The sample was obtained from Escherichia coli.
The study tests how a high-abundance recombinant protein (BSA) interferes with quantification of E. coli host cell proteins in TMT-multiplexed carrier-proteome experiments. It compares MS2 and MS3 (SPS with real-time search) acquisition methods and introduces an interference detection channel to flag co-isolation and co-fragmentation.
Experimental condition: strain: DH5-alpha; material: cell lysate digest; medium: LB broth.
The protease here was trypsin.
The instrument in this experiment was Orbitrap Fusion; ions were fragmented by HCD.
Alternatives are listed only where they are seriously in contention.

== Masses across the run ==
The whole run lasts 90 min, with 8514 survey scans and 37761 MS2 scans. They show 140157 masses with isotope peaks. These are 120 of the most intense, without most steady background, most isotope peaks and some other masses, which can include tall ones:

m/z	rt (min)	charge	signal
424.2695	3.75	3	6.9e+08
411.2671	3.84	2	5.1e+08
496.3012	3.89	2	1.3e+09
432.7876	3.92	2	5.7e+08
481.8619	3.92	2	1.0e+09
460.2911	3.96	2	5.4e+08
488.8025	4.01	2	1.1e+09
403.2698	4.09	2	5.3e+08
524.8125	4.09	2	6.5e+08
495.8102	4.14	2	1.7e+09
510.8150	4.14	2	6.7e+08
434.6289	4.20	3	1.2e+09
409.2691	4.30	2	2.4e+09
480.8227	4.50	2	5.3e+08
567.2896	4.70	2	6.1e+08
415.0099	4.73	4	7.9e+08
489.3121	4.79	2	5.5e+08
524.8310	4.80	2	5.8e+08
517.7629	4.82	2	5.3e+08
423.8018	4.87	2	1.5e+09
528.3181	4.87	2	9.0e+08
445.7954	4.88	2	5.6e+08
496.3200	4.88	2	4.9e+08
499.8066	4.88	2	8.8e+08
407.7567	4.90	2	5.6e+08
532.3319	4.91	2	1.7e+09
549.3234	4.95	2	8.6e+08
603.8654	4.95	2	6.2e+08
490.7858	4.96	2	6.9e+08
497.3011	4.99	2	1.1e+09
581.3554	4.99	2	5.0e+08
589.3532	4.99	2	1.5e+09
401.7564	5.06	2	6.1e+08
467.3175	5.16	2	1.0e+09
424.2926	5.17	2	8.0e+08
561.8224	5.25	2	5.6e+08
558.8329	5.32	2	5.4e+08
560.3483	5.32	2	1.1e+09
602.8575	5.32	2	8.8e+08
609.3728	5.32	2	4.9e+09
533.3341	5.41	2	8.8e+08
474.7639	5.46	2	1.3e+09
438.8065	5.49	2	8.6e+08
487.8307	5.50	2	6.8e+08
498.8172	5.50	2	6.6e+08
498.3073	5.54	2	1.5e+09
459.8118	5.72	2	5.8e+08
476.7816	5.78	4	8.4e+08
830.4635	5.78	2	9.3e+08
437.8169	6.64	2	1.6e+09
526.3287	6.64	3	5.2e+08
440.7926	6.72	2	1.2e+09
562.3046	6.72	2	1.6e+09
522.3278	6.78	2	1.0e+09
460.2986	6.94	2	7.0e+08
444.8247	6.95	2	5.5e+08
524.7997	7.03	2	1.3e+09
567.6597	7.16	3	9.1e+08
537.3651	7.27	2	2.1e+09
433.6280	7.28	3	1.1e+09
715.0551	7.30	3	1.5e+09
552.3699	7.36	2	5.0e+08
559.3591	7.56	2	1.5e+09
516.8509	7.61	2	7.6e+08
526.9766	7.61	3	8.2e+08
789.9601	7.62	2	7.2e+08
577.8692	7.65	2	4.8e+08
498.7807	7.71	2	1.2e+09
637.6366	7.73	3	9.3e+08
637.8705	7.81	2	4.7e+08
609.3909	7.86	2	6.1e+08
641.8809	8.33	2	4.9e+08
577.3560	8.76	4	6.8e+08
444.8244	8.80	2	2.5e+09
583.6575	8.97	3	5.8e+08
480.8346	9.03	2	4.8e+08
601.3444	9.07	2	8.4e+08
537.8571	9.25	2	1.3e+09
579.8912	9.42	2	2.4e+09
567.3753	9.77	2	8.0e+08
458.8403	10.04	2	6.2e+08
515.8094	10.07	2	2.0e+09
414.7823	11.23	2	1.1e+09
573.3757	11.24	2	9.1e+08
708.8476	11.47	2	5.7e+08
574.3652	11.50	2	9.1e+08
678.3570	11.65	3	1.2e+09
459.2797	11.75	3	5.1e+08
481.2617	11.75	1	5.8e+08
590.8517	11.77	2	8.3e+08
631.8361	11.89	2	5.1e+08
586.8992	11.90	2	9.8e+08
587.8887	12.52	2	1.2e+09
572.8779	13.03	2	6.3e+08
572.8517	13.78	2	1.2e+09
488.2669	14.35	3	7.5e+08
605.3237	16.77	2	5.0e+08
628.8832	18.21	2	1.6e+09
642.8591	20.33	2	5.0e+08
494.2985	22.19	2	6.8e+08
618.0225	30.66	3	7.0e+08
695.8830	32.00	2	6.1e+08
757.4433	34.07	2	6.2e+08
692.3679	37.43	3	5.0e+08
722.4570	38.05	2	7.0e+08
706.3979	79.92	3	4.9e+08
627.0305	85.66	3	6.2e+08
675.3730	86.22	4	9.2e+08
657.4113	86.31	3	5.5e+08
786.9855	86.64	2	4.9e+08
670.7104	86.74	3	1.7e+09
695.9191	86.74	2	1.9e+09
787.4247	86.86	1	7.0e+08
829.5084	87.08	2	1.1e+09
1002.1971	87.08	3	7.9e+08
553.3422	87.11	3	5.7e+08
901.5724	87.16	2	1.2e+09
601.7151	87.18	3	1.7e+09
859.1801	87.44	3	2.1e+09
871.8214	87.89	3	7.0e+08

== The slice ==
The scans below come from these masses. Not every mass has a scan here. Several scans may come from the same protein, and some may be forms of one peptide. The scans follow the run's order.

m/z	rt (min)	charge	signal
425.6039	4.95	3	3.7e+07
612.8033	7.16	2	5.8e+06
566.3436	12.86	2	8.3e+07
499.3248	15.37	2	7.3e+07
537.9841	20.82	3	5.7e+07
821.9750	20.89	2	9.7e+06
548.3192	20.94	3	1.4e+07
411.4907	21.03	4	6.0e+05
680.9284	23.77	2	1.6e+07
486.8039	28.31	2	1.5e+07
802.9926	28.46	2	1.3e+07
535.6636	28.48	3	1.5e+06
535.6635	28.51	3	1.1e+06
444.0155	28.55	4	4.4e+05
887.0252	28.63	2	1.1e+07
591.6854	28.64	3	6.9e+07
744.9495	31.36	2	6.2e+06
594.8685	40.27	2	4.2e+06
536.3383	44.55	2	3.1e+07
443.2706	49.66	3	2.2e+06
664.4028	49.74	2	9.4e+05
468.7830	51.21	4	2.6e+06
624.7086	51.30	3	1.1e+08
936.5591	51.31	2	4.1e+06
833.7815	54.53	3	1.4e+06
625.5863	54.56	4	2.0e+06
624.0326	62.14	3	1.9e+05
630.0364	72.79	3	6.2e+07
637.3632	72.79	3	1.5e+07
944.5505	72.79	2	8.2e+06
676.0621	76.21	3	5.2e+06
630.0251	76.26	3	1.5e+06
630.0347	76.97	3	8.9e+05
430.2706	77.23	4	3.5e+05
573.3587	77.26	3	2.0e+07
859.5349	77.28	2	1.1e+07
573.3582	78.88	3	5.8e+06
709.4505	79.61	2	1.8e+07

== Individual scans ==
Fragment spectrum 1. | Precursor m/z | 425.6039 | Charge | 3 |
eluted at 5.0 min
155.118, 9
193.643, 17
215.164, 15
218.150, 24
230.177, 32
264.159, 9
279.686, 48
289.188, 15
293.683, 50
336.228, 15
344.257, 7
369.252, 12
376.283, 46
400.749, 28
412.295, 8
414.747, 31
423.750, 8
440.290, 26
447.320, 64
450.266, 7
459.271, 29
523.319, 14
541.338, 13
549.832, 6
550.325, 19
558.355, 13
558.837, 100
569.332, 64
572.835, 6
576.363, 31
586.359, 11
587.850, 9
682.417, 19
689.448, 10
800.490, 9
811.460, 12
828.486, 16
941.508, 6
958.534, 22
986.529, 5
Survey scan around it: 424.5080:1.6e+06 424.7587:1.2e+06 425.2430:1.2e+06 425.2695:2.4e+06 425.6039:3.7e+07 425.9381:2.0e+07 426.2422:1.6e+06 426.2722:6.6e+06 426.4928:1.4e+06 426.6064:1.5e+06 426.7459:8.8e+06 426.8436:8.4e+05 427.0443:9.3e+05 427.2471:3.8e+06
What each peak is:
m/z 569.332: b3-17
m/z 447.320: y2
m/z 293.683: b3^2
m/z 376.283: y1
m/z 414.747: b5^2
m/z 576.363: y3
m/z 400.749: y5-18^2
m/z 440.290: b2-17
m/z 682.417: b4-17
m/z 193.643: b1^2
m/z 828.486: b5
m/z 336.228: y4-18^2
m/z 558.355: a3
m/z 811.460: b5-17
m/z 586.359: b3
m/z 689.448: y4
m/z 800.490: y5-18
m/z 450.266: b6^2
Top hit: [+229.1629]-RAELEAK[+229.1629]
Match confidence: high, 99%
From: Large ribosomal subunit protein bL9 (rplI, P0A7R3)

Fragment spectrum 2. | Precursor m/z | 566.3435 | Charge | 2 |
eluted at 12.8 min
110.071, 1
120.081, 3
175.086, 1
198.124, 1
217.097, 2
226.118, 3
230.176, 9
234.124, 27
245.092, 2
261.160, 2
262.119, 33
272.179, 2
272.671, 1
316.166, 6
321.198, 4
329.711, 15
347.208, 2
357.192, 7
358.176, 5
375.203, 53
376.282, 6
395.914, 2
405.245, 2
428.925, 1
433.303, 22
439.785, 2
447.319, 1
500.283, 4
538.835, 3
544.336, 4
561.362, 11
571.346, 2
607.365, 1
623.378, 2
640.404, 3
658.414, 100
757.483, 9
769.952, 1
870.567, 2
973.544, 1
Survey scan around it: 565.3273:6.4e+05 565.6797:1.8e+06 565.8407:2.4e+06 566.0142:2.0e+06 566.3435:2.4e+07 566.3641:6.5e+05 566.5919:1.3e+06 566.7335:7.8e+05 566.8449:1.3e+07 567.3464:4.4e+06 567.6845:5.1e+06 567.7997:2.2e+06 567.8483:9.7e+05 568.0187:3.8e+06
What each peak is:
m/z 658.414: y4
m/z 375.203: b3
m/z 262.119: b2
m/z 234.124: a2
m/z 433.303: y2
m/z 329.711: y4^2
m/z 561.362: y3
m/z 757.483: y5
m/z 357.192: b3-18
m/z 376.282: y1
m/z 358.176: b3-17
m/z 321.198: y4-17^2
m/z 544.336: y3-17
m/z 120.081: imm F
m/z 226.118: int. PQ
m/z 640.404: y4-18
m/z 347.208: a3
m/z 245.092: b2-17
m/z 870.567: y6
m/z 261.160: int. FL
m/z 198.124: int. PQ-28
Top hit: NFLVPQGK[+229.1629]
Match confidence: high, 99%
From: Large ribosomal subunit protein bL9 (rplI, P0A7R3)

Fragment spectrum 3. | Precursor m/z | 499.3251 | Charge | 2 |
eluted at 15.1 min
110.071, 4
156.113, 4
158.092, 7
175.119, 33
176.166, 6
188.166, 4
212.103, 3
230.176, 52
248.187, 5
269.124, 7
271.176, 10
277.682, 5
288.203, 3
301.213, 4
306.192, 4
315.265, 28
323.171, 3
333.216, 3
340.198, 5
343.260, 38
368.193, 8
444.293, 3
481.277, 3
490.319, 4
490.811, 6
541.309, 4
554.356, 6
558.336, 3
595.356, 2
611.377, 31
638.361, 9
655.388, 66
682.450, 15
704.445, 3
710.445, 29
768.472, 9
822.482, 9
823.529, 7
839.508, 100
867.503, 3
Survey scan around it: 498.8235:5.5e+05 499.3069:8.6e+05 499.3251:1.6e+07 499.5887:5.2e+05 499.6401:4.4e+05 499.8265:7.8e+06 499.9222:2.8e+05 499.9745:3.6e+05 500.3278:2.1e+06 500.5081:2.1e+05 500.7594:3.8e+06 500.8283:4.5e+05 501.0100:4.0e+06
What each peak is:
m/z 655.388: y6
m/z 343.260: b1
m/z 175.119: y1
m/z 611.377: b4
m/z 710.445: b5
m/z 315.265: a1
m/z 682.450: a5
m/z 271.176: y2-17
m/z 638.361: y6-17
m/z 368.193: int. PNGV
m/z 823.529: b6
m/z 269.124: int. PNG
m/z 158.092: y1-17
m/z 554.356: b3
m/z 490.811: parent-17^2
m/z 541.309: y5-17
m/z 490.319: parent-18^2
m/z 481.277: int. PNGVL
m/z 558.336: y5
m/z 212.103: int. PN
m/z 444.293: y4
m/z 288.203: y2
Top hit: [+229.1629]-LPNGVLR
Match confidence: fairly high, 85%
Runners-up: none of these (very low, 15%)
From: Large ribosomal subunit protein bL9 (rplI, P0A7R3)

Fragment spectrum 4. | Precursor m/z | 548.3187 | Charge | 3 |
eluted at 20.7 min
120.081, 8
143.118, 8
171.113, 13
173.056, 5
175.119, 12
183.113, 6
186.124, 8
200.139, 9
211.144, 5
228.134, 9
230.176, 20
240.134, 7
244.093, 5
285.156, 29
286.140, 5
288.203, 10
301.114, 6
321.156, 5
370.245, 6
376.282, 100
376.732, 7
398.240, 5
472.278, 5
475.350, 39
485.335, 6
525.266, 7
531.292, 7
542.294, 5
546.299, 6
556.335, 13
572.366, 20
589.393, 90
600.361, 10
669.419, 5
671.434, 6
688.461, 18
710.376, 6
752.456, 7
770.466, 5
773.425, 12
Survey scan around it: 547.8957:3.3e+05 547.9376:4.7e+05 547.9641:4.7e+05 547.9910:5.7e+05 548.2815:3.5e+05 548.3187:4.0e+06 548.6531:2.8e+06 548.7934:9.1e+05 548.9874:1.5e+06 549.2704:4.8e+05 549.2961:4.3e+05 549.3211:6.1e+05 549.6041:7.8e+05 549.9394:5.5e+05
What each peak is:
m/z 376.282: y1
m/z 589.393: y3
m/z 475.350: y2
m/z 285.156: b3
m/z 572.366: y3-17
m/z 688.461: y4
m/z 171.113: b2
m/z 200.139: int. NL-28
m/z 228.134: int. NL
m/z 143.118: a2
m/z 525.266: b6-17
m/z 301.114: int. GDQ
m/z 370.245: a4
m/z 671.434: y4-17
m/z 244.093: int. DQ
m/z 173.056: int. GD
m/z 542.294: b6
m/z 286.140: int. LGD
m/z 398.240: b4
Top hit: VANLGSLGDQVNVK[+229.1629]
Match confidence: high, 99%
From: Large ribosomal subunit protein bL9 (rplI, P0A7R3)

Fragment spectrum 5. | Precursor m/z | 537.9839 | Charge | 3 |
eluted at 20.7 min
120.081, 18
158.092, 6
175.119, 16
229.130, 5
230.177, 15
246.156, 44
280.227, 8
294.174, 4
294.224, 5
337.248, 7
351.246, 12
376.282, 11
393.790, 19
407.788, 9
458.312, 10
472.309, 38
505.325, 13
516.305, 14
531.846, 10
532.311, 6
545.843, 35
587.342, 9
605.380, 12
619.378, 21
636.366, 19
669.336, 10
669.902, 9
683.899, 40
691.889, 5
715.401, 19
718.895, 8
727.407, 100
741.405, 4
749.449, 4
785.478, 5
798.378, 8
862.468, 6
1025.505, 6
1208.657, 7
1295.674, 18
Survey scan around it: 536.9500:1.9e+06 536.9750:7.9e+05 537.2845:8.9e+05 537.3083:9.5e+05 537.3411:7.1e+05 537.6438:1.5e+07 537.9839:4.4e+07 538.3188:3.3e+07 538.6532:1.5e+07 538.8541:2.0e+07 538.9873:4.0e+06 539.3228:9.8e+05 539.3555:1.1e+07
What each peak is:
m/z 246.156: y2
m/z 683.899: b7^2
m/z 472.309: b4^2
m/z 545.843: b5^2
m/z 619.378: b6^2
m/z 120.081: imm F
m/z 175.119: y1
m/z 351.246: b2^2
m/z 669.336: y5
m/z 407.788: b3^2
m/z 798.378: y6
m/z 532.311: parent-17^3
m/z 1025.505: y8
m/z 158.092: y1-17
m/z 294.224: b1^2
m/z 229.130: y2-17
Top hit: [+229.1629]-K[+229.1629]NIEFFEAR
Match confidence: high, 99%
From: Large ribosomal subunit protein bL9 (rplI, P0A7R3)

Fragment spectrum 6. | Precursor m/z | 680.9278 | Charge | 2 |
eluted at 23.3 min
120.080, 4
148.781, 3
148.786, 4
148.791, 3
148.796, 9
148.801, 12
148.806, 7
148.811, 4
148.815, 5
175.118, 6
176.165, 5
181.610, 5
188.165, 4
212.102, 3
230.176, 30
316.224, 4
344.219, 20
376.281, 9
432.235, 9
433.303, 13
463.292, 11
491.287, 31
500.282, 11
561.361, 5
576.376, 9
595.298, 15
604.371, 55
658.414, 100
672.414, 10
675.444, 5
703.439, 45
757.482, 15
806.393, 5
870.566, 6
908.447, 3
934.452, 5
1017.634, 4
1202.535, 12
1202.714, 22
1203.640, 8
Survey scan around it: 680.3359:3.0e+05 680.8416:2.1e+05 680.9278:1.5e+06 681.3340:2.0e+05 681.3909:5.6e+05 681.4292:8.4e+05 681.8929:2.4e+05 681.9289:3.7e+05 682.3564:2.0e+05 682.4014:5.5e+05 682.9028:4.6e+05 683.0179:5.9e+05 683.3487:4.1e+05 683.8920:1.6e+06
Relative to scan 2, this peptide measures about 229.17 Da heavier. Shared peaks include that scan's y1, y2, y3, y4, y5 and y6. Shifted by that mass: scan 2's b2 to 491.287, b3 to 604.371.
What each peak is:
m/z 658.414: y4
m/z 604.371: b3
m/z 703.439: b4
m/z 491.287: b2
m/z 344.219: b1
m/z 757.482: y5
m/z 433.303: y2
m/z 463.292: a2
m/z 672.414: parent-17^2
m/z 376.281: y1
m/z 576.376: a3
m/z 870.566: y6
m/z 675.444: a4
m/z 561.361: y3
m/z 316.224: a1
m/z 1017.634: y7
m/z 120.080: imm F
Top hit: [+229.1629]-NFLVPQGK[+229.1629]
Match confidence: high, 99%
From: Large ribosomal subunit protein bL9 (rplI, P0A7R3)

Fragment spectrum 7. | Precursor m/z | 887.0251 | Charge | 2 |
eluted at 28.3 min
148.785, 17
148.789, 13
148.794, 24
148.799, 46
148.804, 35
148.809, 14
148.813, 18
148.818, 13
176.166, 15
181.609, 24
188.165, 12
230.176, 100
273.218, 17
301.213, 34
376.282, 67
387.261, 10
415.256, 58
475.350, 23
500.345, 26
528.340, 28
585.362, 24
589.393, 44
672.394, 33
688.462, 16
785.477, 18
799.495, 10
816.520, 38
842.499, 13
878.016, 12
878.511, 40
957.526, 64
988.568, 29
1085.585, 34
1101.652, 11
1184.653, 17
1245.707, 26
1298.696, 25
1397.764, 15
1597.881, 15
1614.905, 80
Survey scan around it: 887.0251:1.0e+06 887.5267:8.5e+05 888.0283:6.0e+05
Relative to scan 4, this peptide measures about 130.10 Da heavier. Shared peaks include that scan's y1, y2, y3 and y4. Moved by the same mass: that scan's b2 to 301.213 (b1 here), b3 to 415.256 (b2 here), b4 to 528.340 (b3 here), b6 to 672.394 (b5 here).
What each peak is:
m/z 376.282: y1
m/z 957.526: b8
m/z 415.256: b2
m/z 589.393: y3
m/z 878.511: parent-17^2
m/z 816.520: y5
m/z 1085.585: b9
m/z 301.213: b1
m/z 672.394: b5
m/z 988.568: y7
m/z 528.340: b3
m/z 1245.707: y10
m/z 500.345: a3
m/z 1298.696: b11
m/z 585.362: b4
m/z 475.350: y2
m/z 785.477: b6
m/z 273.218: a1
m/z 1184.653: b10
m/z 688.462: y4
m/z 1397.764: b12
m/z 842.499: b7
m/z 878.016: parent-18^2
m/z 1101.652: y8
m/z 799.495: y5-17
m/z 387.261: a2
Top hit: [+229.1629]-ANLGSLGDQVNVK[+229.1629]
Match confidence: high, 99%
From: Large ribosomal subunit protein bL9 (rplI, P0A7R3)

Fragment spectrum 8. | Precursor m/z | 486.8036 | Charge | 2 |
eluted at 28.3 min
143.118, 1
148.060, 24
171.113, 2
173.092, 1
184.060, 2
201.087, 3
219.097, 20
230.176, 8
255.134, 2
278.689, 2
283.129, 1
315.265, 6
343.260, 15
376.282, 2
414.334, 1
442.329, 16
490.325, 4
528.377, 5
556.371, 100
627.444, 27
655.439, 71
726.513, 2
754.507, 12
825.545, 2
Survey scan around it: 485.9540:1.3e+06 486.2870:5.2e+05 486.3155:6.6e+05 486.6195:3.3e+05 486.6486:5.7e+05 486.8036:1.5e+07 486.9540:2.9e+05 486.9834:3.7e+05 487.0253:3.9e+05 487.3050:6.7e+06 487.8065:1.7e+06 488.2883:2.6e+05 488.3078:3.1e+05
What each peak is:
m/z 556.371: b3
m/z 655.439: b4
m/z 627.444: a4
m/z 148.060: y1
m/z 219.097: y2
m/z 442.329: b2
m/z 343.260: b1
m/z 754.507: b5
m/z 315.265: a1
m/z 528.377: a3
m/z 201.087: y2-18
m/z 726.513: a5
m/z 825.545: b6
m/z 171.113: int. VA
m/z 143.118: int. VA-28
m/z 414.334: a2
Top hit: [+229.1629]-IVNVVAE
Match confidence: high, 99%
From: Large ribosomal subunit protein bL9 (rplI, P0A7R3)

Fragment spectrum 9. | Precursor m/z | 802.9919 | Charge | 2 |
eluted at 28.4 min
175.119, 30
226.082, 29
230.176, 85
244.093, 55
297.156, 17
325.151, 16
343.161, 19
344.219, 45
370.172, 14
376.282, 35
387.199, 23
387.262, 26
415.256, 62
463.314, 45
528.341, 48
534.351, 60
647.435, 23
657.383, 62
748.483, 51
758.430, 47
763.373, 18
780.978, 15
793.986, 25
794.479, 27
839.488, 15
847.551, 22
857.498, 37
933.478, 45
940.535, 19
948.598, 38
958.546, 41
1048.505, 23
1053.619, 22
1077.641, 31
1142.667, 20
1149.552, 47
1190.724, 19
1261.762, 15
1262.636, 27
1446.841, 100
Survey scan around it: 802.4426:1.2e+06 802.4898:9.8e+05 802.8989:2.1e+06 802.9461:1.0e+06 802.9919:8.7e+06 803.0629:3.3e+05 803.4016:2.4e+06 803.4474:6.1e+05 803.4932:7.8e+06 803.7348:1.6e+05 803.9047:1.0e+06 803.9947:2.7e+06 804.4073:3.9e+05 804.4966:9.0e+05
What each peak is:
m/z 657.383: b4
m/z 415.256: b2
m/z 534.351: y3
m/z 748.483: y5
m/z 528.341: b3
m/z 758.430: b5
m/z 344.219: b1
m/z 463.314: y2
m/z 958.546: b7
m/z 948.598: y7
m/z 857.498: b6
m/z 376.282: y1
m/z 1077.641: y8
m/z 794.479: parent-17^2
m/z 387.262: a2
m/z 793.986: parent-18^2
m/z 647.435: y4
m/z 1053.619: b8-18
m/z 847.551: y6
m/z 1142.667: b9
m/z 1190.724: y9
m/z 940.535: b7-18
m/z 1261.762: y10
m/z 839.488: b6-18
Top hit: [+229.1629]-NALETVTIASK[+229.1629]
Match confidence: high, 99%
From: Large ribosomal subunit protein bL9 (rplI, P0A7R3)

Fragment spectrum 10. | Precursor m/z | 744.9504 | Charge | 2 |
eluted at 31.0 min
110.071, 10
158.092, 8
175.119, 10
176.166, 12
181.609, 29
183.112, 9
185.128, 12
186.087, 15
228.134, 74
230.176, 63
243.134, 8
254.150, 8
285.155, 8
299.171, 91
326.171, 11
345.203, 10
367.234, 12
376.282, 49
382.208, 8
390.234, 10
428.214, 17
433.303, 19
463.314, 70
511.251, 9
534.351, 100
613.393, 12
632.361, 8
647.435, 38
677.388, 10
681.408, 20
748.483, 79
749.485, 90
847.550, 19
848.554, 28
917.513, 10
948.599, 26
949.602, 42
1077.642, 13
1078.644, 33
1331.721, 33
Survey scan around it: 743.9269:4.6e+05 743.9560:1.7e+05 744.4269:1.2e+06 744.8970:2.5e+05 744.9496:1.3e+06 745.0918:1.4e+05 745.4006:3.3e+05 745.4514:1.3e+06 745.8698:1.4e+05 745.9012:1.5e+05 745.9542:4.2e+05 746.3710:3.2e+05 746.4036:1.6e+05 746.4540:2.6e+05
Relative to scan 9, the neutral mass is about 116.08 Da lighter. Shared peaks include that scan's y1, y2, y3, y4, y5, y6, y7 and y8. Shifted by that mass: scan 9's b1 to 228.134 (b2 here), b2 to 299.171 (b3 here).
What each peak is:
m/z 534.351: y3
m/z 299.171: b3
m/z 748.483: y5
m/z 228.134: b2
m/z 463.314: y2
m/z 376.282: y1
m/z 647.435: y4
m/z 948.599: y7
m/z 847.550: y6
m/z 428.214: int. NALE
m/z 186.087: int. NA
m/z 1077.642: y8
m/z 185.128: int. AL
m/z 243.134: int. LE
m/z 158.092: int. NA-28
Top hit: INALETVTIASK[+229.1629]
Match confidence: high, 99%
From: Large ribosomal subunit protein bL9 (rplI, P0A7R3)

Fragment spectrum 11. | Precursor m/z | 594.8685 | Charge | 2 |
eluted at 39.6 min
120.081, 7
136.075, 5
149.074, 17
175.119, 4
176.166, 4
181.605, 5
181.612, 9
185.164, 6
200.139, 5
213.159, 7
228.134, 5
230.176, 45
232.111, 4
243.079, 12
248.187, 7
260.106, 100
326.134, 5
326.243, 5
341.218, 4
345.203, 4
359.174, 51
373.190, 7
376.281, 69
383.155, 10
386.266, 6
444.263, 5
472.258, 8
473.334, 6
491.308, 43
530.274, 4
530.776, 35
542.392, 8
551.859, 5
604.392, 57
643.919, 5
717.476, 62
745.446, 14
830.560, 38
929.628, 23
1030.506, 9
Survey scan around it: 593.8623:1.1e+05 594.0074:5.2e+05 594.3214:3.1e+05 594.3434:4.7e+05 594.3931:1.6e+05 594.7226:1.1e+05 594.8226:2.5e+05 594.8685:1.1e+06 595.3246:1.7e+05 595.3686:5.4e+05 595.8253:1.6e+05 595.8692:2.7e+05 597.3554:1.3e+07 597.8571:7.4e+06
What each peak is:
m/z 260.106: b2
m/z 376.281: y1
m/z 717.476: y4
m/z 604.392: y3
m/z 359.174: b3
m/z 491.308: y2
m/z 830.560: y5
m/z 929.628: y6
m/z 243.079: b2-17
m/z 472.258: b4
m/z 213.159: int. VI
m/z 185.164: int. VI-28
m/z 200.139: int. QV-28
m/z 228.134: int. QV
m/z 444.263: a4
m/z 326.243: int. VIL
m/z 341.218: int. QVI
m/z 232.111: a2
Top hit: MQVILLDK[+229.1629]
Match confidence: high, 99%
From: Large ribosomal subunit protein bL9 (rplI, P0A7R3)

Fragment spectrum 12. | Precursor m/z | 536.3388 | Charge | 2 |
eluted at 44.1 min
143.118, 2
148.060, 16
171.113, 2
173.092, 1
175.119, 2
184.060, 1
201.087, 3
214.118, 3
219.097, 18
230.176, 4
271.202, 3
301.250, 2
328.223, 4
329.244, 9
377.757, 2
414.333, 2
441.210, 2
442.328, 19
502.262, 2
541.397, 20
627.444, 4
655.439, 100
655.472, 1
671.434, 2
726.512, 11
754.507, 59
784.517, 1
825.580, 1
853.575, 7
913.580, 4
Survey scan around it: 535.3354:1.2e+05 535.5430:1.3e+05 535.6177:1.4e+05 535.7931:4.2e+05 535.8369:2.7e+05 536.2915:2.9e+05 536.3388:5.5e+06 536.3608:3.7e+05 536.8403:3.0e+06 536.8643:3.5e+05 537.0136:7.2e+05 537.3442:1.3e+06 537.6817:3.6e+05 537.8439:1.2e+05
Compared with scan 8, this peptide measures about 99.07 Da heavier. The peaks in common include that scan's y1 and y2. Moved by the same mass: that scan's b1 to 442.328 (b2 here), b2 to 541.397 (b3 here), b3 to 655.439 (b4 here), b4 to 754.507 (b5 here), b5 to 853.575 (b6 here).
What each peak is:
m/z 655.439: b4
m/z 754.507: b5
m/z 541.397: b3
m/z 442.328: b2
m/z 219.097: y2
m/z 148.060: y1
m/z 726.512: a5
m/z 329.244: b1
m/z 853.575: b6
m/z 627.444: a4
m/z 201.087: y2-18
m/z 214.118: int. VN
m/z 171.113: int. VA
m/z 301.250: a1
m/z 143.118: int. VA-28
m/z 414.333: a2
m/z 825.580: a6
Top hit: [+229.1629]-VIVNVVAE
Match confidence: high, 99%
From: Large ribosomal subunit protein bL9 (rplI, P0A7R3)

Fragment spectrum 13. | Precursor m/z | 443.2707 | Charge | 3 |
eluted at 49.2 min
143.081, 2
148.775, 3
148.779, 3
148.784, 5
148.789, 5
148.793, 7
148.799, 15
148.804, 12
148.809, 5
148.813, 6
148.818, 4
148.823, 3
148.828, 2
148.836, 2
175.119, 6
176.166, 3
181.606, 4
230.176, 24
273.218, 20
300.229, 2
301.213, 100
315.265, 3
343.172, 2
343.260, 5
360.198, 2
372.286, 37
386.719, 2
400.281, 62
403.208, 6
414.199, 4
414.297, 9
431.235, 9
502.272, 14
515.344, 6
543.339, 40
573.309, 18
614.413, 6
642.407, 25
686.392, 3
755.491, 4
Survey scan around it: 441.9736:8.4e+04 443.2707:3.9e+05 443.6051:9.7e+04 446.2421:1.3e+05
What each peak is:
m/z 543.339: b3
m/z 642.407: b4
m/z 573.309: y6
m/z 502.272: y5
m/z 414.297: b2
m/z 431.235: y4
m/z 175.119: y1
m/z 515.344: a3
m/z 755.491: b5
m/z 686.392: y7
m/z 343.172: y3-17
m/z 360.198: y3
Top hit: [+229.1629]-LAEVLAAANAR
Match confidence: high, 99%
From: Large ribosomal subunit protein bL9 (rplI, P0A7R3)

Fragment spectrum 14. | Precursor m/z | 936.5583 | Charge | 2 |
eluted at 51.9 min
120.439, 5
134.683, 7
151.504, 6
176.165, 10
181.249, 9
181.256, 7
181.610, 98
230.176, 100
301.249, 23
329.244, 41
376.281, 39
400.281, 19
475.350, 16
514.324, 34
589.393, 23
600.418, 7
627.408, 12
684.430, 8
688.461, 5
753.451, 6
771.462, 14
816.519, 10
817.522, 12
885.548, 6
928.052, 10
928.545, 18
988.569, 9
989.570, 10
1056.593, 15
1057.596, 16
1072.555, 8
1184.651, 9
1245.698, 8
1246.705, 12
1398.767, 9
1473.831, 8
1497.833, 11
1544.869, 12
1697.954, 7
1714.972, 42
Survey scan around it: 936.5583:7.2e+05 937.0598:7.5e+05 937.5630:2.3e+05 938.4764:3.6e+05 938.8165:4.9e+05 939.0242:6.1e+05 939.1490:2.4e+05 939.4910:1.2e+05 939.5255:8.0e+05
Against scan 4, this peptide measures about 229.17 Da heavier. The peaks in common include that scan's y1, y2, y3 and y4. Moved by the same mass: that scan's b2 to 400.281, b3 to 514.324, b4 to 627.408, b6 to 771.462.
What each peak is:
m/z 329.244: b1
m/z 376.281: y1
m/z 514.324: b3
m/z 301.249: a1
m/z 589.393: y3
m/z 400.281: b2
m/z 928.545: parent-17^2+i
m/z 475.350: y2
m/z 1057.596: b9+i
m/z 1056.593: b9
m/z 771.462: b6
m/z 627.408: b4
m/z 928.052: parent-17^2
m/z 989.570: y7+i
m/z 816.519: y5
m/z 988.569: y7
m/z 1184.651: b10
m/z 1245.698: y10
m/z 684.430: b5
m/z 753.451: b6-18
m/z 688.461: y4
Top hit: [+229.1629]-VANLGSLGDQVNVK[+229.1629]
Match confidence: high, 99%
From: Large ribosomal subunit protein bL9 (rplI, P0A7R3)

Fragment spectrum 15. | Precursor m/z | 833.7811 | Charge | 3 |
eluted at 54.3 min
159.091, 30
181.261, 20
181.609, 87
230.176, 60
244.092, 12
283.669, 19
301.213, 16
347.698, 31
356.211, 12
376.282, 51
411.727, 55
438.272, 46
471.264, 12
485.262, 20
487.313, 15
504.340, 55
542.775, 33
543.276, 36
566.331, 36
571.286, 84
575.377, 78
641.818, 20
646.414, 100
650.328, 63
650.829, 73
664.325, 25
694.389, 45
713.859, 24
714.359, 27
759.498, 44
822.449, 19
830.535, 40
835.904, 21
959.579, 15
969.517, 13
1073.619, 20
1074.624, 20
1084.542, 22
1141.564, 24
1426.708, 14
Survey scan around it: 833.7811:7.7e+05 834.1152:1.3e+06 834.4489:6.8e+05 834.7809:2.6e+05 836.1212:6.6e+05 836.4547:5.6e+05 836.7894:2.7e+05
What each peak is:
m/z 646.414: y4
m/z 571.286: b8^2
m/z 575.377: y3
m/z 411.727: b5^2
m/z 504.340: y2
m/z 376.282: y1
m/z 438.272: b2
m/z 694.389: b4
m/z 759.498: y5
m/z 830.535: y6
m/z 566.331: b3
m/z 543.276: b7^2+i
m/z 542.775: b7^2
m/z 347.698: b4^2
m/z 159.091: imm W
m/z 714.359: b10^2+i
m/z 664.325: b9^2
m/z 713.859: b10^2
m/z 1141.564: b8
m/z 1084.542: b7
m/z 1074.624: y8+i
m/z 1073.619: y8
m/z 485.262: b6^2
m/z 283.669: b3^2
m/z 822.449: b5
m/z 301.213: b1
m/z 487.313: y2-17
m/z 959.579: y7
m/z 1426.708: b10
m/z 969.517: b6
m/z 244.092: int. NE
Top hit: [+229.1629]-AHQQQFDGWVNEALAAQK[+229.1629]
Match confidence: high, 99%
From: Glycine betaine/proline betaine-binding periplasmic protein (proX, P0AFM3)

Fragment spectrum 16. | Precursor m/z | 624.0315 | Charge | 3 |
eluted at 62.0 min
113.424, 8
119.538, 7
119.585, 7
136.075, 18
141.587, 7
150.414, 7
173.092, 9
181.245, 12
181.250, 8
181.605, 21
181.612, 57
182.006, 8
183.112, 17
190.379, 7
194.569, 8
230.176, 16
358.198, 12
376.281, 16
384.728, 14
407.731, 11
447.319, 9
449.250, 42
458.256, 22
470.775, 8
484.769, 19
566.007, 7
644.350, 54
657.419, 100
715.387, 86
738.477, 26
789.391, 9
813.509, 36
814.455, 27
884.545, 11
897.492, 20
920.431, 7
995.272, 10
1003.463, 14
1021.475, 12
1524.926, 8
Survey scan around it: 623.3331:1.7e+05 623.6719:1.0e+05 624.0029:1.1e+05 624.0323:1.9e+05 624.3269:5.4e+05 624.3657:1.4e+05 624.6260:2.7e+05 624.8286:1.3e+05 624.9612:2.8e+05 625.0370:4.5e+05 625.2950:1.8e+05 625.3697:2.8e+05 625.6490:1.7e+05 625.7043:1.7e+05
What each peak is:
m/z 657.419: y4
m/z 715.387: b5
m/z 644.350: b4
m/z 813.509: y6
m/z 814.455: b6
m/z 738.477: y5-18
m/z 897.492: b7-18
m/z 376.281: y1
m/z 884.545: y7
m/z 447.319: y2
m/z 173.092: int. TA
Top hit: [+229.1629]-DIADAVTAAGVE[-18.0106]VAK[+229.1629]
Match confidence: fairly high, 85%
Runners-up: none of these (very low, 15%)
From: Large ribosomal subunit protein bL9 (rplI, P0A7R3)

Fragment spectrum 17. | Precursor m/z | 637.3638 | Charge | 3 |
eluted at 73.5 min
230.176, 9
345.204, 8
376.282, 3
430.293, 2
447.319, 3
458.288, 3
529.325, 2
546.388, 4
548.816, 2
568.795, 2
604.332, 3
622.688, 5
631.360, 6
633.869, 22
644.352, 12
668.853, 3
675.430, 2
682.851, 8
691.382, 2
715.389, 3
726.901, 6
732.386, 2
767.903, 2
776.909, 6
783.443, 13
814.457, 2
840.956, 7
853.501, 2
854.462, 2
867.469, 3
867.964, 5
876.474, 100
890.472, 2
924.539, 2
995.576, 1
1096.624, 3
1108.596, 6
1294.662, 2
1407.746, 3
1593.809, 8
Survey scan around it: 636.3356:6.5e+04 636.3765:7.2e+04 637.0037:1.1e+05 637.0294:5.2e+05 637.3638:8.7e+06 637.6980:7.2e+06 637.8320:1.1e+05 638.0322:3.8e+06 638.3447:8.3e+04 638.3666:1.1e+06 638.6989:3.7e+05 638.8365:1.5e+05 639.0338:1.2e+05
Against scan 16, the neutral mass is about 40.00 Da heavier. The peaks in common include that scan's b4, b5, b6, y1 and y2. Shifted by that mass: that scan's y6 to 853.501, y7 to 924.539.
What each peak is:
m/z 633.869: y11^2
m/z 783.443: y14^2
m/z 644.352: b4
m/z 345.204: b1
m/z 726.901: y13^2
m/z 631.360: parent-18^3
m/z 546.388: y3
m/z 447.319: y2
m/z 376.282: y1
m/z 715.389: b5
m/z 1096.624: y9
m/z 458.288: b2
m/z 691.382: y12^2
m/z 529.325: b3
m/z 548.816: y9^2
m/z 924.539: y7
m/z 814.457: b6
m/z 430.293: a2
m/z 853.501: y6
m/z 995.576: y8
Top hit: [+229.1629]-DIADAVTAAGVEVAK[+229.1629] and a sodium ion in place of a proton (+21.982 Da), position not fixed by the fragments
Match confidence: fairly high, 90%
From: Large ribosomal subunit protein bL9 (rplI, P0A7R3)

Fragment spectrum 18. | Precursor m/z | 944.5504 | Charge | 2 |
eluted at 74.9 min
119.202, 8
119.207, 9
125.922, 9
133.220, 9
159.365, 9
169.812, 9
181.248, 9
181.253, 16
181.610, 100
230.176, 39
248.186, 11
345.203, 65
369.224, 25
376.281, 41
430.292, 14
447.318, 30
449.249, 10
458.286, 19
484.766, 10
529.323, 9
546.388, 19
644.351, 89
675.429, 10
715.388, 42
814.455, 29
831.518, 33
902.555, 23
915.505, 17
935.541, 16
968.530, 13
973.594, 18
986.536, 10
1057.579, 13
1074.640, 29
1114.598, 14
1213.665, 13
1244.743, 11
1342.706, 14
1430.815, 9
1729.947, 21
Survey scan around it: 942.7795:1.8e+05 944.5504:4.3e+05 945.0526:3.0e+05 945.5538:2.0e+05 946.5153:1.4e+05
Relative to scan 16, this peptide measures about 18.01 Da heavier. The peaks in common include scan 16's b4, b5, b6, y1 and y2. Shifted by that mass: that scan's y4 to 675.429, y6 to 831.518, y7 to 902.555.
What each peak is:
m/z 644.351: b4
m/z 345.203: b1
m/z 715.388: b5
m/z 376.281: y1
m/z 831.518: y6
m/z 447.318: y2
m/z 814.455: b6
m/z 1074.640: y9
m/z 902.555: y7
m/z 458.286: b2
m/z 546.388: y3
m/z 973.594: y8
m/z 915.505: b7
m/z 935.541: parent-18^2
m/z 1114.598: b10
m/z 430.292: a2
m/z 1342.706: b12
m/z 968.530: b8-18
m/z 1213.665: b11
m/z 1057.579: b9
m/z 1244.743: y11
m/z 675.429: y4
m/z 986.536: b8
m/z 1430.815: y13
m/z 529.323: b3
Top hit: [+229.1629]-DIADAVTAAGVEVAK[+229.1629]
Match confidence: high, 99%
From: Large ribosomal subunit protein bL9 (rplI, P0A7R3)

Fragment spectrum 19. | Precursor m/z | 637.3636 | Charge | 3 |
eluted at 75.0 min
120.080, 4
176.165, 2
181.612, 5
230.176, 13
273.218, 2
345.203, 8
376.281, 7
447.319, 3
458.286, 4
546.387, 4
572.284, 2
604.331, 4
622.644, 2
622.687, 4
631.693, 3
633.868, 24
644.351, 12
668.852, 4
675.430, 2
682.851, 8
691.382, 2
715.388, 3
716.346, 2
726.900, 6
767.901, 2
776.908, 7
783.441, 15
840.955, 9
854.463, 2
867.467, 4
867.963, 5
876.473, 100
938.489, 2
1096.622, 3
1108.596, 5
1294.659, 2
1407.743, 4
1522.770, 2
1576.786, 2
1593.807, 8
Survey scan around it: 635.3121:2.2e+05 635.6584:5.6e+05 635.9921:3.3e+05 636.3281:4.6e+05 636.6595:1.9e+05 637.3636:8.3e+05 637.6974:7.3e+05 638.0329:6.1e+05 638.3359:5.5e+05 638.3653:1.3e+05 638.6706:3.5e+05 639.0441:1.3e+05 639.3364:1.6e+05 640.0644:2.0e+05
Same precursor as scan 17, but 2 min later. Shared peaks include scan 17's y1, y2, y3, y9, y11^2, y12^2, y13^2 and y14^2.
What each peak is:
m/z 633.868: y11^2
m/z 783.441: y14^2
m/z 644.351: b4
m/z 345.203: b1
m/z 376.281: y1
m/z 726.900: y13^2
m/z 546.387: y3
m/z 458.286: b2
m/z 715.388: b5
m/z 447.319: y2
m/z 1096.622: y9
m/z 631.693: parent-17^3
m/z 691.382: y12^2
Top hit: [+229.1629]-DIADAVTAAGVEVAK[+229.1629] with a sodium ion in place of a proton (+21.982 Da) (unlocalised)
Match confidence: fairly high, 90%
From: Large ribosomal subunit protein bL9 (rplI, P0A7R3)

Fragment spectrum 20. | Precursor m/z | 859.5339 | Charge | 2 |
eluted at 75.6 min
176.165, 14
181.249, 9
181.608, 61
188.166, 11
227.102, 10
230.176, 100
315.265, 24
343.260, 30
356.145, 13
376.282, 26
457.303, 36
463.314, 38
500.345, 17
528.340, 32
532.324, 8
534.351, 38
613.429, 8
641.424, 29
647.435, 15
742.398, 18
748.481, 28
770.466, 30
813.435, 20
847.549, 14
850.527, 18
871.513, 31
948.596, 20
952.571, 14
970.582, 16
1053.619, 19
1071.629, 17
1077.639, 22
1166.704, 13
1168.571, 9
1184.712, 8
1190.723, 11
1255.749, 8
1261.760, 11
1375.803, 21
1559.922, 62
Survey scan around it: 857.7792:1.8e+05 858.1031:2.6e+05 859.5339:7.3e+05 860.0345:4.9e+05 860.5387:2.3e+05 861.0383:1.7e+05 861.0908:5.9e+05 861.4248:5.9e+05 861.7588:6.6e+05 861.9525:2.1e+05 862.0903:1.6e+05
Against scan 10, the neutral mass is about 229.17 Da heavier. Recurring here: scan 10's y1, y2, y3, y4, y5, y6, y7 and y8. Moved by the same mass: that scan's b2 to 457.303, b3 to 528.340.
What each peak is:
m/z 534.351: y3
m/z 463.314: y2
m/z 457.303: b2
m/z 528.340: b3
m/z 871.513: b6
m/z 343.260: b1
m/z 770.466: b5
m/z 641.424: b4
m/z 748.481: y5
m/z 376.282: y1
m/z 315.265: a1
m/z 1077.639: y8
m/z 1375.803: y11
m/z 948.596: y7
m/z 1053.619: b8-18
m/z 850.527: parent-18^2
m/z 500.345: a3
m/z 1071.629: b8
m/z 970.582: b7
m/z 647.435: y4
m/z 847.549: y6
m/z 952.571: b7-18
m/z 1166.704: b9-18
m/z 1190.723: y9
m/z 1261.760: y10
m/z 1255.749: b10
m/z 1184.712: b9
m/z 613.429: a4
Top hit: [+229.1629]-INALETVTIASK[+229.1629]
Match confidence: high, 99%
From: Large ribosomal subunit protein bL9 (rplI, P0A7R3)

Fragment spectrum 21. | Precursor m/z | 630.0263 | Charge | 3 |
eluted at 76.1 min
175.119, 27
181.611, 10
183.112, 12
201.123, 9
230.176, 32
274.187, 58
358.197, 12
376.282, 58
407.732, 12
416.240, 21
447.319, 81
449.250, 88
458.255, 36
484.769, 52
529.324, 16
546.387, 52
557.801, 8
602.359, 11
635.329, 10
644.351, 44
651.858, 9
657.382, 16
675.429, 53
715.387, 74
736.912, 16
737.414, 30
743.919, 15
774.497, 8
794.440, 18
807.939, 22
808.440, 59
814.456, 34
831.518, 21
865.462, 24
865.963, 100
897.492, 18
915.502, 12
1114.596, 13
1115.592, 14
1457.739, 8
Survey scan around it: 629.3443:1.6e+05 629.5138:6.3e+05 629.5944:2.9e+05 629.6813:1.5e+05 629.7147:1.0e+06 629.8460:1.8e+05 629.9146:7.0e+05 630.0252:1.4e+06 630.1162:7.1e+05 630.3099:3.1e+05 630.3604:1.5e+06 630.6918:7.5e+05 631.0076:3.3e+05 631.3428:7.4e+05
The same neutral mass as scan 18, in a different charge state. The peaks in common include scan 18's b6, b7, b10, y1, y2, y3, y4 and y6.
What each peak is:
m/z 447.319: y2
m/z 715.387: b5
m/z 376.282: y1
m/z 675.429: y4
m/z 546.387: y3
m/z 644.351: b4
m/z 814.456: b6
m/z 831.518: y6
m/z 897.492: b7-18
m/z 529.324: b3
m/z 1115.592: b10+i
m/z 1114.596: b10
m/z 915.502: b7
m/z 774.497: y5
Top hit: [+229.1629]-DIADAVTAAGVEVAK[+229.1629]
Match confidence: fairly high, 90%
From: Large ribosomal subunit protein bL9 (rplI, P0A7R3)

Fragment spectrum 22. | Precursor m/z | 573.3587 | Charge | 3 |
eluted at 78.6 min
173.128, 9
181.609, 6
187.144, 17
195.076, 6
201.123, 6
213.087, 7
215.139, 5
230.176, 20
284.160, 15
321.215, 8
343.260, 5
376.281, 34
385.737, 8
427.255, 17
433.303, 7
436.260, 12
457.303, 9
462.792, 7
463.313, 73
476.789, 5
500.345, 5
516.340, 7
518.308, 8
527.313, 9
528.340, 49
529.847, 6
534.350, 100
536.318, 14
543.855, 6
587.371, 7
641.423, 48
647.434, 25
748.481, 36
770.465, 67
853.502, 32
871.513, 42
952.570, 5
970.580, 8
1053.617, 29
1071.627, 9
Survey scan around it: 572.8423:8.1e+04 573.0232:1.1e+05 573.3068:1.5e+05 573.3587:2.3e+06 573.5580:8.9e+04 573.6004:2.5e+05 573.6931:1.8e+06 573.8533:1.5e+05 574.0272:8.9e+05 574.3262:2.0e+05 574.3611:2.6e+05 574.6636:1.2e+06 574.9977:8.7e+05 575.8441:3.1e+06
Same neutral mass as scan 20, in a different charge state, but 3 min later. The peaks in common include scan 20's b6, b7, b8, y1, y2, y3, y4 and y5.
What each peak is:
m/z 534.350: y3
m/z 463.313: y2
m/z 770.465: b5
m/z 528.340: b3
m/z 641.423: b4
m/z 871.513: b6
m/z 748.481: y5
m/z 376.281: y1
m/z 853.502: b6-18
m/z 1053.617: b8-18
m/z 647.434: y4
m/z 187.144: int. TI-28
m/z 1071.627: b8
m/z 173.128: int. TV-28
m/z 457.303: b2
m/z 970.580: b7
m/z 516.340: y3-18
m/z 201.123: int. TV
m/z 500.345: a3
m/z 343.260: b1
m/z 952.570: b7-18
m/z 215.139: int. TI
Top hit: [+229.1629]-INALETVTIASK[+229.1629]
Match confidence: high, 99%
From: Large ribosomal subunit protein bL9 (rplI, P0A7R3)

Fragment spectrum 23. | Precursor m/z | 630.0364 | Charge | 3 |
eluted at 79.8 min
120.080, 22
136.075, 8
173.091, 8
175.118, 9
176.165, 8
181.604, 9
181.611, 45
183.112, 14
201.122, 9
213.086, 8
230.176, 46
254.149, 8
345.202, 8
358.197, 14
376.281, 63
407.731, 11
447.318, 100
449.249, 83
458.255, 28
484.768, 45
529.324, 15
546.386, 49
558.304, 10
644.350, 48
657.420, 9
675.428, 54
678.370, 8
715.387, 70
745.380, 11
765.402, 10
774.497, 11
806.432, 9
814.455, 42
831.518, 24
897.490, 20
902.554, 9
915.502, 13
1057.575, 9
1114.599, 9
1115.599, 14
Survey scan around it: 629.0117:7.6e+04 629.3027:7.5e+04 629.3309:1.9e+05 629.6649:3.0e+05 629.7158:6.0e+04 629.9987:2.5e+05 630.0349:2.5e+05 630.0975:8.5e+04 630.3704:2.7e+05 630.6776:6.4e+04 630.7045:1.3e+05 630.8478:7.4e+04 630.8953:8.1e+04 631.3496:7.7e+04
Same neutral mass as scan 18, in a different charge state, but 5 min later. Recurring here: that scan's b9, b10, y1, y2, y3, y4, y6 and y7.
What each peak is:
m/z 447.318: y2
m/z 715.387: b5
m/z 376.281: y1
m/z 675.428: y4
m/z 546.386: y3
m/z 644.350: b4
m/z 814.455: b6
m/z 831.518: y6
m/z 897.490: b7-18
m/z 529.324: b3
m/z 183.112: int. VT-18
m/z 915.502: b7
m/z 774.497: y5
m/z 1057.575: b9
m/z 201.122: int. VT
m/z 902.554: y7
m/z 1114.599: b10
m/z 657.420: y4-18
m/z 173.091: int. TA
m/z 345.202: b1
Top hit: [+229.1629]-DIADAVTAAGVEVAK[+229.1629]
Match confidence: high, 99%
From: Large ribosomal subunit protein bL9 (rplI, P0A7R3)

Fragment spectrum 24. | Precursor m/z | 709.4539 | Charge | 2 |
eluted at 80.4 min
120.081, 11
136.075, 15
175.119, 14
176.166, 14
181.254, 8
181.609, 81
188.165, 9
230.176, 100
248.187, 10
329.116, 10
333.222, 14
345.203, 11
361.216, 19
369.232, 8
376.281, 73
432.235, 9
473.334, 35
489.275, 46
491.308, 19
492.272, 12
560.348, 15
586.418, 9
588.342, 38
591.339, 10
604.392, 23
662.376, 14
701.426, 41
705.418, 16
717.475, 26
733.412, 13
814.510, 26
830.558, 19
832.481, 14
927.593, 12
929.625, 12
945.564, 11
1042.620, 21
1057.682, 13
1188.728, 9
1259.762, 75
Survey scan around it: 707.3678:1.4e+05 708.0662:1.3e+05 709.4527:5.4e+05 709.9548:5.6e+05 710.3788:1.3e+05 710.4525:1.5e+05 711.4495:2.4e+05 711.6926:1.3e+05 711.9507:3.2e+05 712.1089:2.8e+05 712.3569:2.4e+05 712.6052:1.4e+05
Relative to scan 11, the neutral mass is about 229.17 Da heavier. Recurring here: scan 11's y1, y2, y3, y4, y5 and y6. Moved by the same mass: scan 11's b2 to 489.275, b3 to 588.342, b4 to 701.426.
What each peak is:
m/z 376.281: y1
m/z 489.275: b2
m/z 701.426: b4
m/z 588.342: b3
m/z 717.475: y4
m/z 814.510: b5
m/z 604.392: y3
m/z 1042.620: b7
m/z 361.216: b1
m/z 830.558: y5
m/z 491.308: y2
m/z 560.348: a3
m/z 333.222: a1
m/z 1057.682: y7
m/z 927.593: b6
m/z 929.625: y6
Top hit: [+229.1629]-MQVILLDK[+229.1629]
Match confidence: high, 99%
From: Large ribosomal subunit protein bL9 (rplI, P0A7R3)

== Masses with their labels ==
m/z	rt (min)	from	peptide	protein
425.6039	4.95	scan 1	[+229.1629]-RAELEAK[+229.1629]	rplI
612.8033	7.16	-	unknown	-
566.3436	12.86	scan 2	NFLVPQGK[+229.1629]	rplI
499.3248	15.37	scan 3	[+229.1629]-LPNGVLR	rplI
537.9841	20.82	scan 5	[+229.1629]-K[+229.1629]NIEFFEAR	rplI
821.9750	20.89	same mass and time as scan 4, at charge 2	VANLGSLGDQVNVK[+229.1629]	rplI
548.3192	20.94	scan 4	VANLGSLGDQVNVK[+229.1629]	rplI
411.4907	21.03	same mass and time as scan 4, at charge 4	VANLGSLGDQVNVK[+229.1629]	rplI
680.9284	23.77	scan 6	[+229.1629]-NFLVPQGK[+229.1629]	rplI
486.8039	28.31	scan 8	[+229.1629]-IVNVVAE	rplI
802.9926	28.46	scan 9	[+229.1629]-NALETVTIASK[+229.1629]	rplI
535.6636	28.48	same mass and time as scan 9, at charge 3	[+229.1629]-NALETVTIASK[+229.1629]	rplI
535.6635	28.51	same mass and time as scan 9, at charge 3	[+229.1629]-NALETVTIASK[+229.1629]	rplI
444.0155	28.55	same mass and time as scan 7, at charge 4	[+229.1629]-ANLGSLGDQVNVK[+229.1629]	rplI
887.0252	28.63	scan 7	[+229.1629]-ANLGSLGDQVNVK[+229.1629]	rplI
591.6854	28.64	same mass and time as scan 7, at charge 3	[+229.1629]-ANLGSLGDQVNVK[+229.1629]	rplI
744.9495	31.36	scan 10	INALETVTIASK[+229.1629]	rplI
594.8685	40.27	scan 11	MQVILLDK[+229.1629]	rplI
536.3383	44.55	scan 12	[+229.1629]-VIVNVVAE	rplI
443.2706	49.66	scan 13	[+229.1629]-LAEVLAAANAR	rplI
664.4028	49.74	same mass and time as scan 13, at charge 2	[+229.1629]-LAEVLAAANAR	rplI
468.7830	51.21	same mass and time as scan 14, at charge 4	[+229.1629]-VANLGSLGDQVNVK[+229.1629]	rplI
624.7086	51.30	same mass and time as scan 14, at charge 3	[+229.1629]-VANLGSLGDQVNVK[+229.1629]	rplI
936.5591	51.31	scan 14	[+229.1629]-VANLGSLGDQVNVK[+229.1629]	rplI
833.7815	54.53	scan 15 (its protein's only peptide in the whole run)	[+229.1629]-AHQQQFDGWVNEALAAQK[+229.1629]	proX (rests on one peptide)
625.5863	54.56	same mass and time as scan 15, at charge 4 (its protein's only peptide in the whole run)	[+229.1629]-AHQQQFDGWVNEALAAQK[+229.1629]	proX (rests on one peptide)
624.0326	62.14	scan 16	[+229.1629]-DIADAVTAAGVE[-18.0106]VAK[+229.1629]	rplI
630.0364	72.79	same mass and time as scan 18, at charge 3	[+229.1629]-DIADAVTAAGVEVAK[+229.1629]	rplI
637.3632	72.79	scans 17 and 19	[+229.1629]-DIADAVTAAGVEVAK[+229.1629] with a sodium ion in place of a proton (+21.982 Da); the site is not settled	rplI
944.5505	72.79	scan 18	[+229.1629]-DIADAVTAAGVEVAK[+229.1629]	rplI
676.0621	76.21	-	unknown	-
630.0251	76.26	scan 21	[+229.1629]-DIADAVTAAGVEVAK[+229.1629]	rplI
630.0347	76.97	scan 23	[+229.1629]-DIADAVTAAGVEVAK[+229.1629]	rplI
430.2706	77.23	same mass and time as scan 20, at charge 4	[+229.1629]-INALETVTIASK[+229.1629]	rplI
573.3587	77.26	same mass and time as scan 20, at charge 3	[+229.1629]-INALETVTIASK[+229.1629]	rplI
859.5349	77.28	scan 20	[+229.1629]-INALETVTIASK[+229.1629]	rplI
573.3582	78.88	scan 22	[+229.1629]-INALETVTIASK[+229.1629]	rplI
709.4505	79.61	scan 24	[+229.1629]-MQVILLDK[+229.1629]	rplI

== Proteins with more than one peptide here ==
- Scans 1, 2, 3, 4, 5, 6, 7, 8, 9, 10, 11, 12, 13, 14, 16, 17, 18, 19, 20, 21, 22, 23 and 24: 13 peptides of Large ribosomal subunit protein bL9 (rplI, P0A7R3). These scans cover residues 1-22, 28-35, 42-68, 72-83, 98-112, 117-123 and 142-149 of its 149 residues.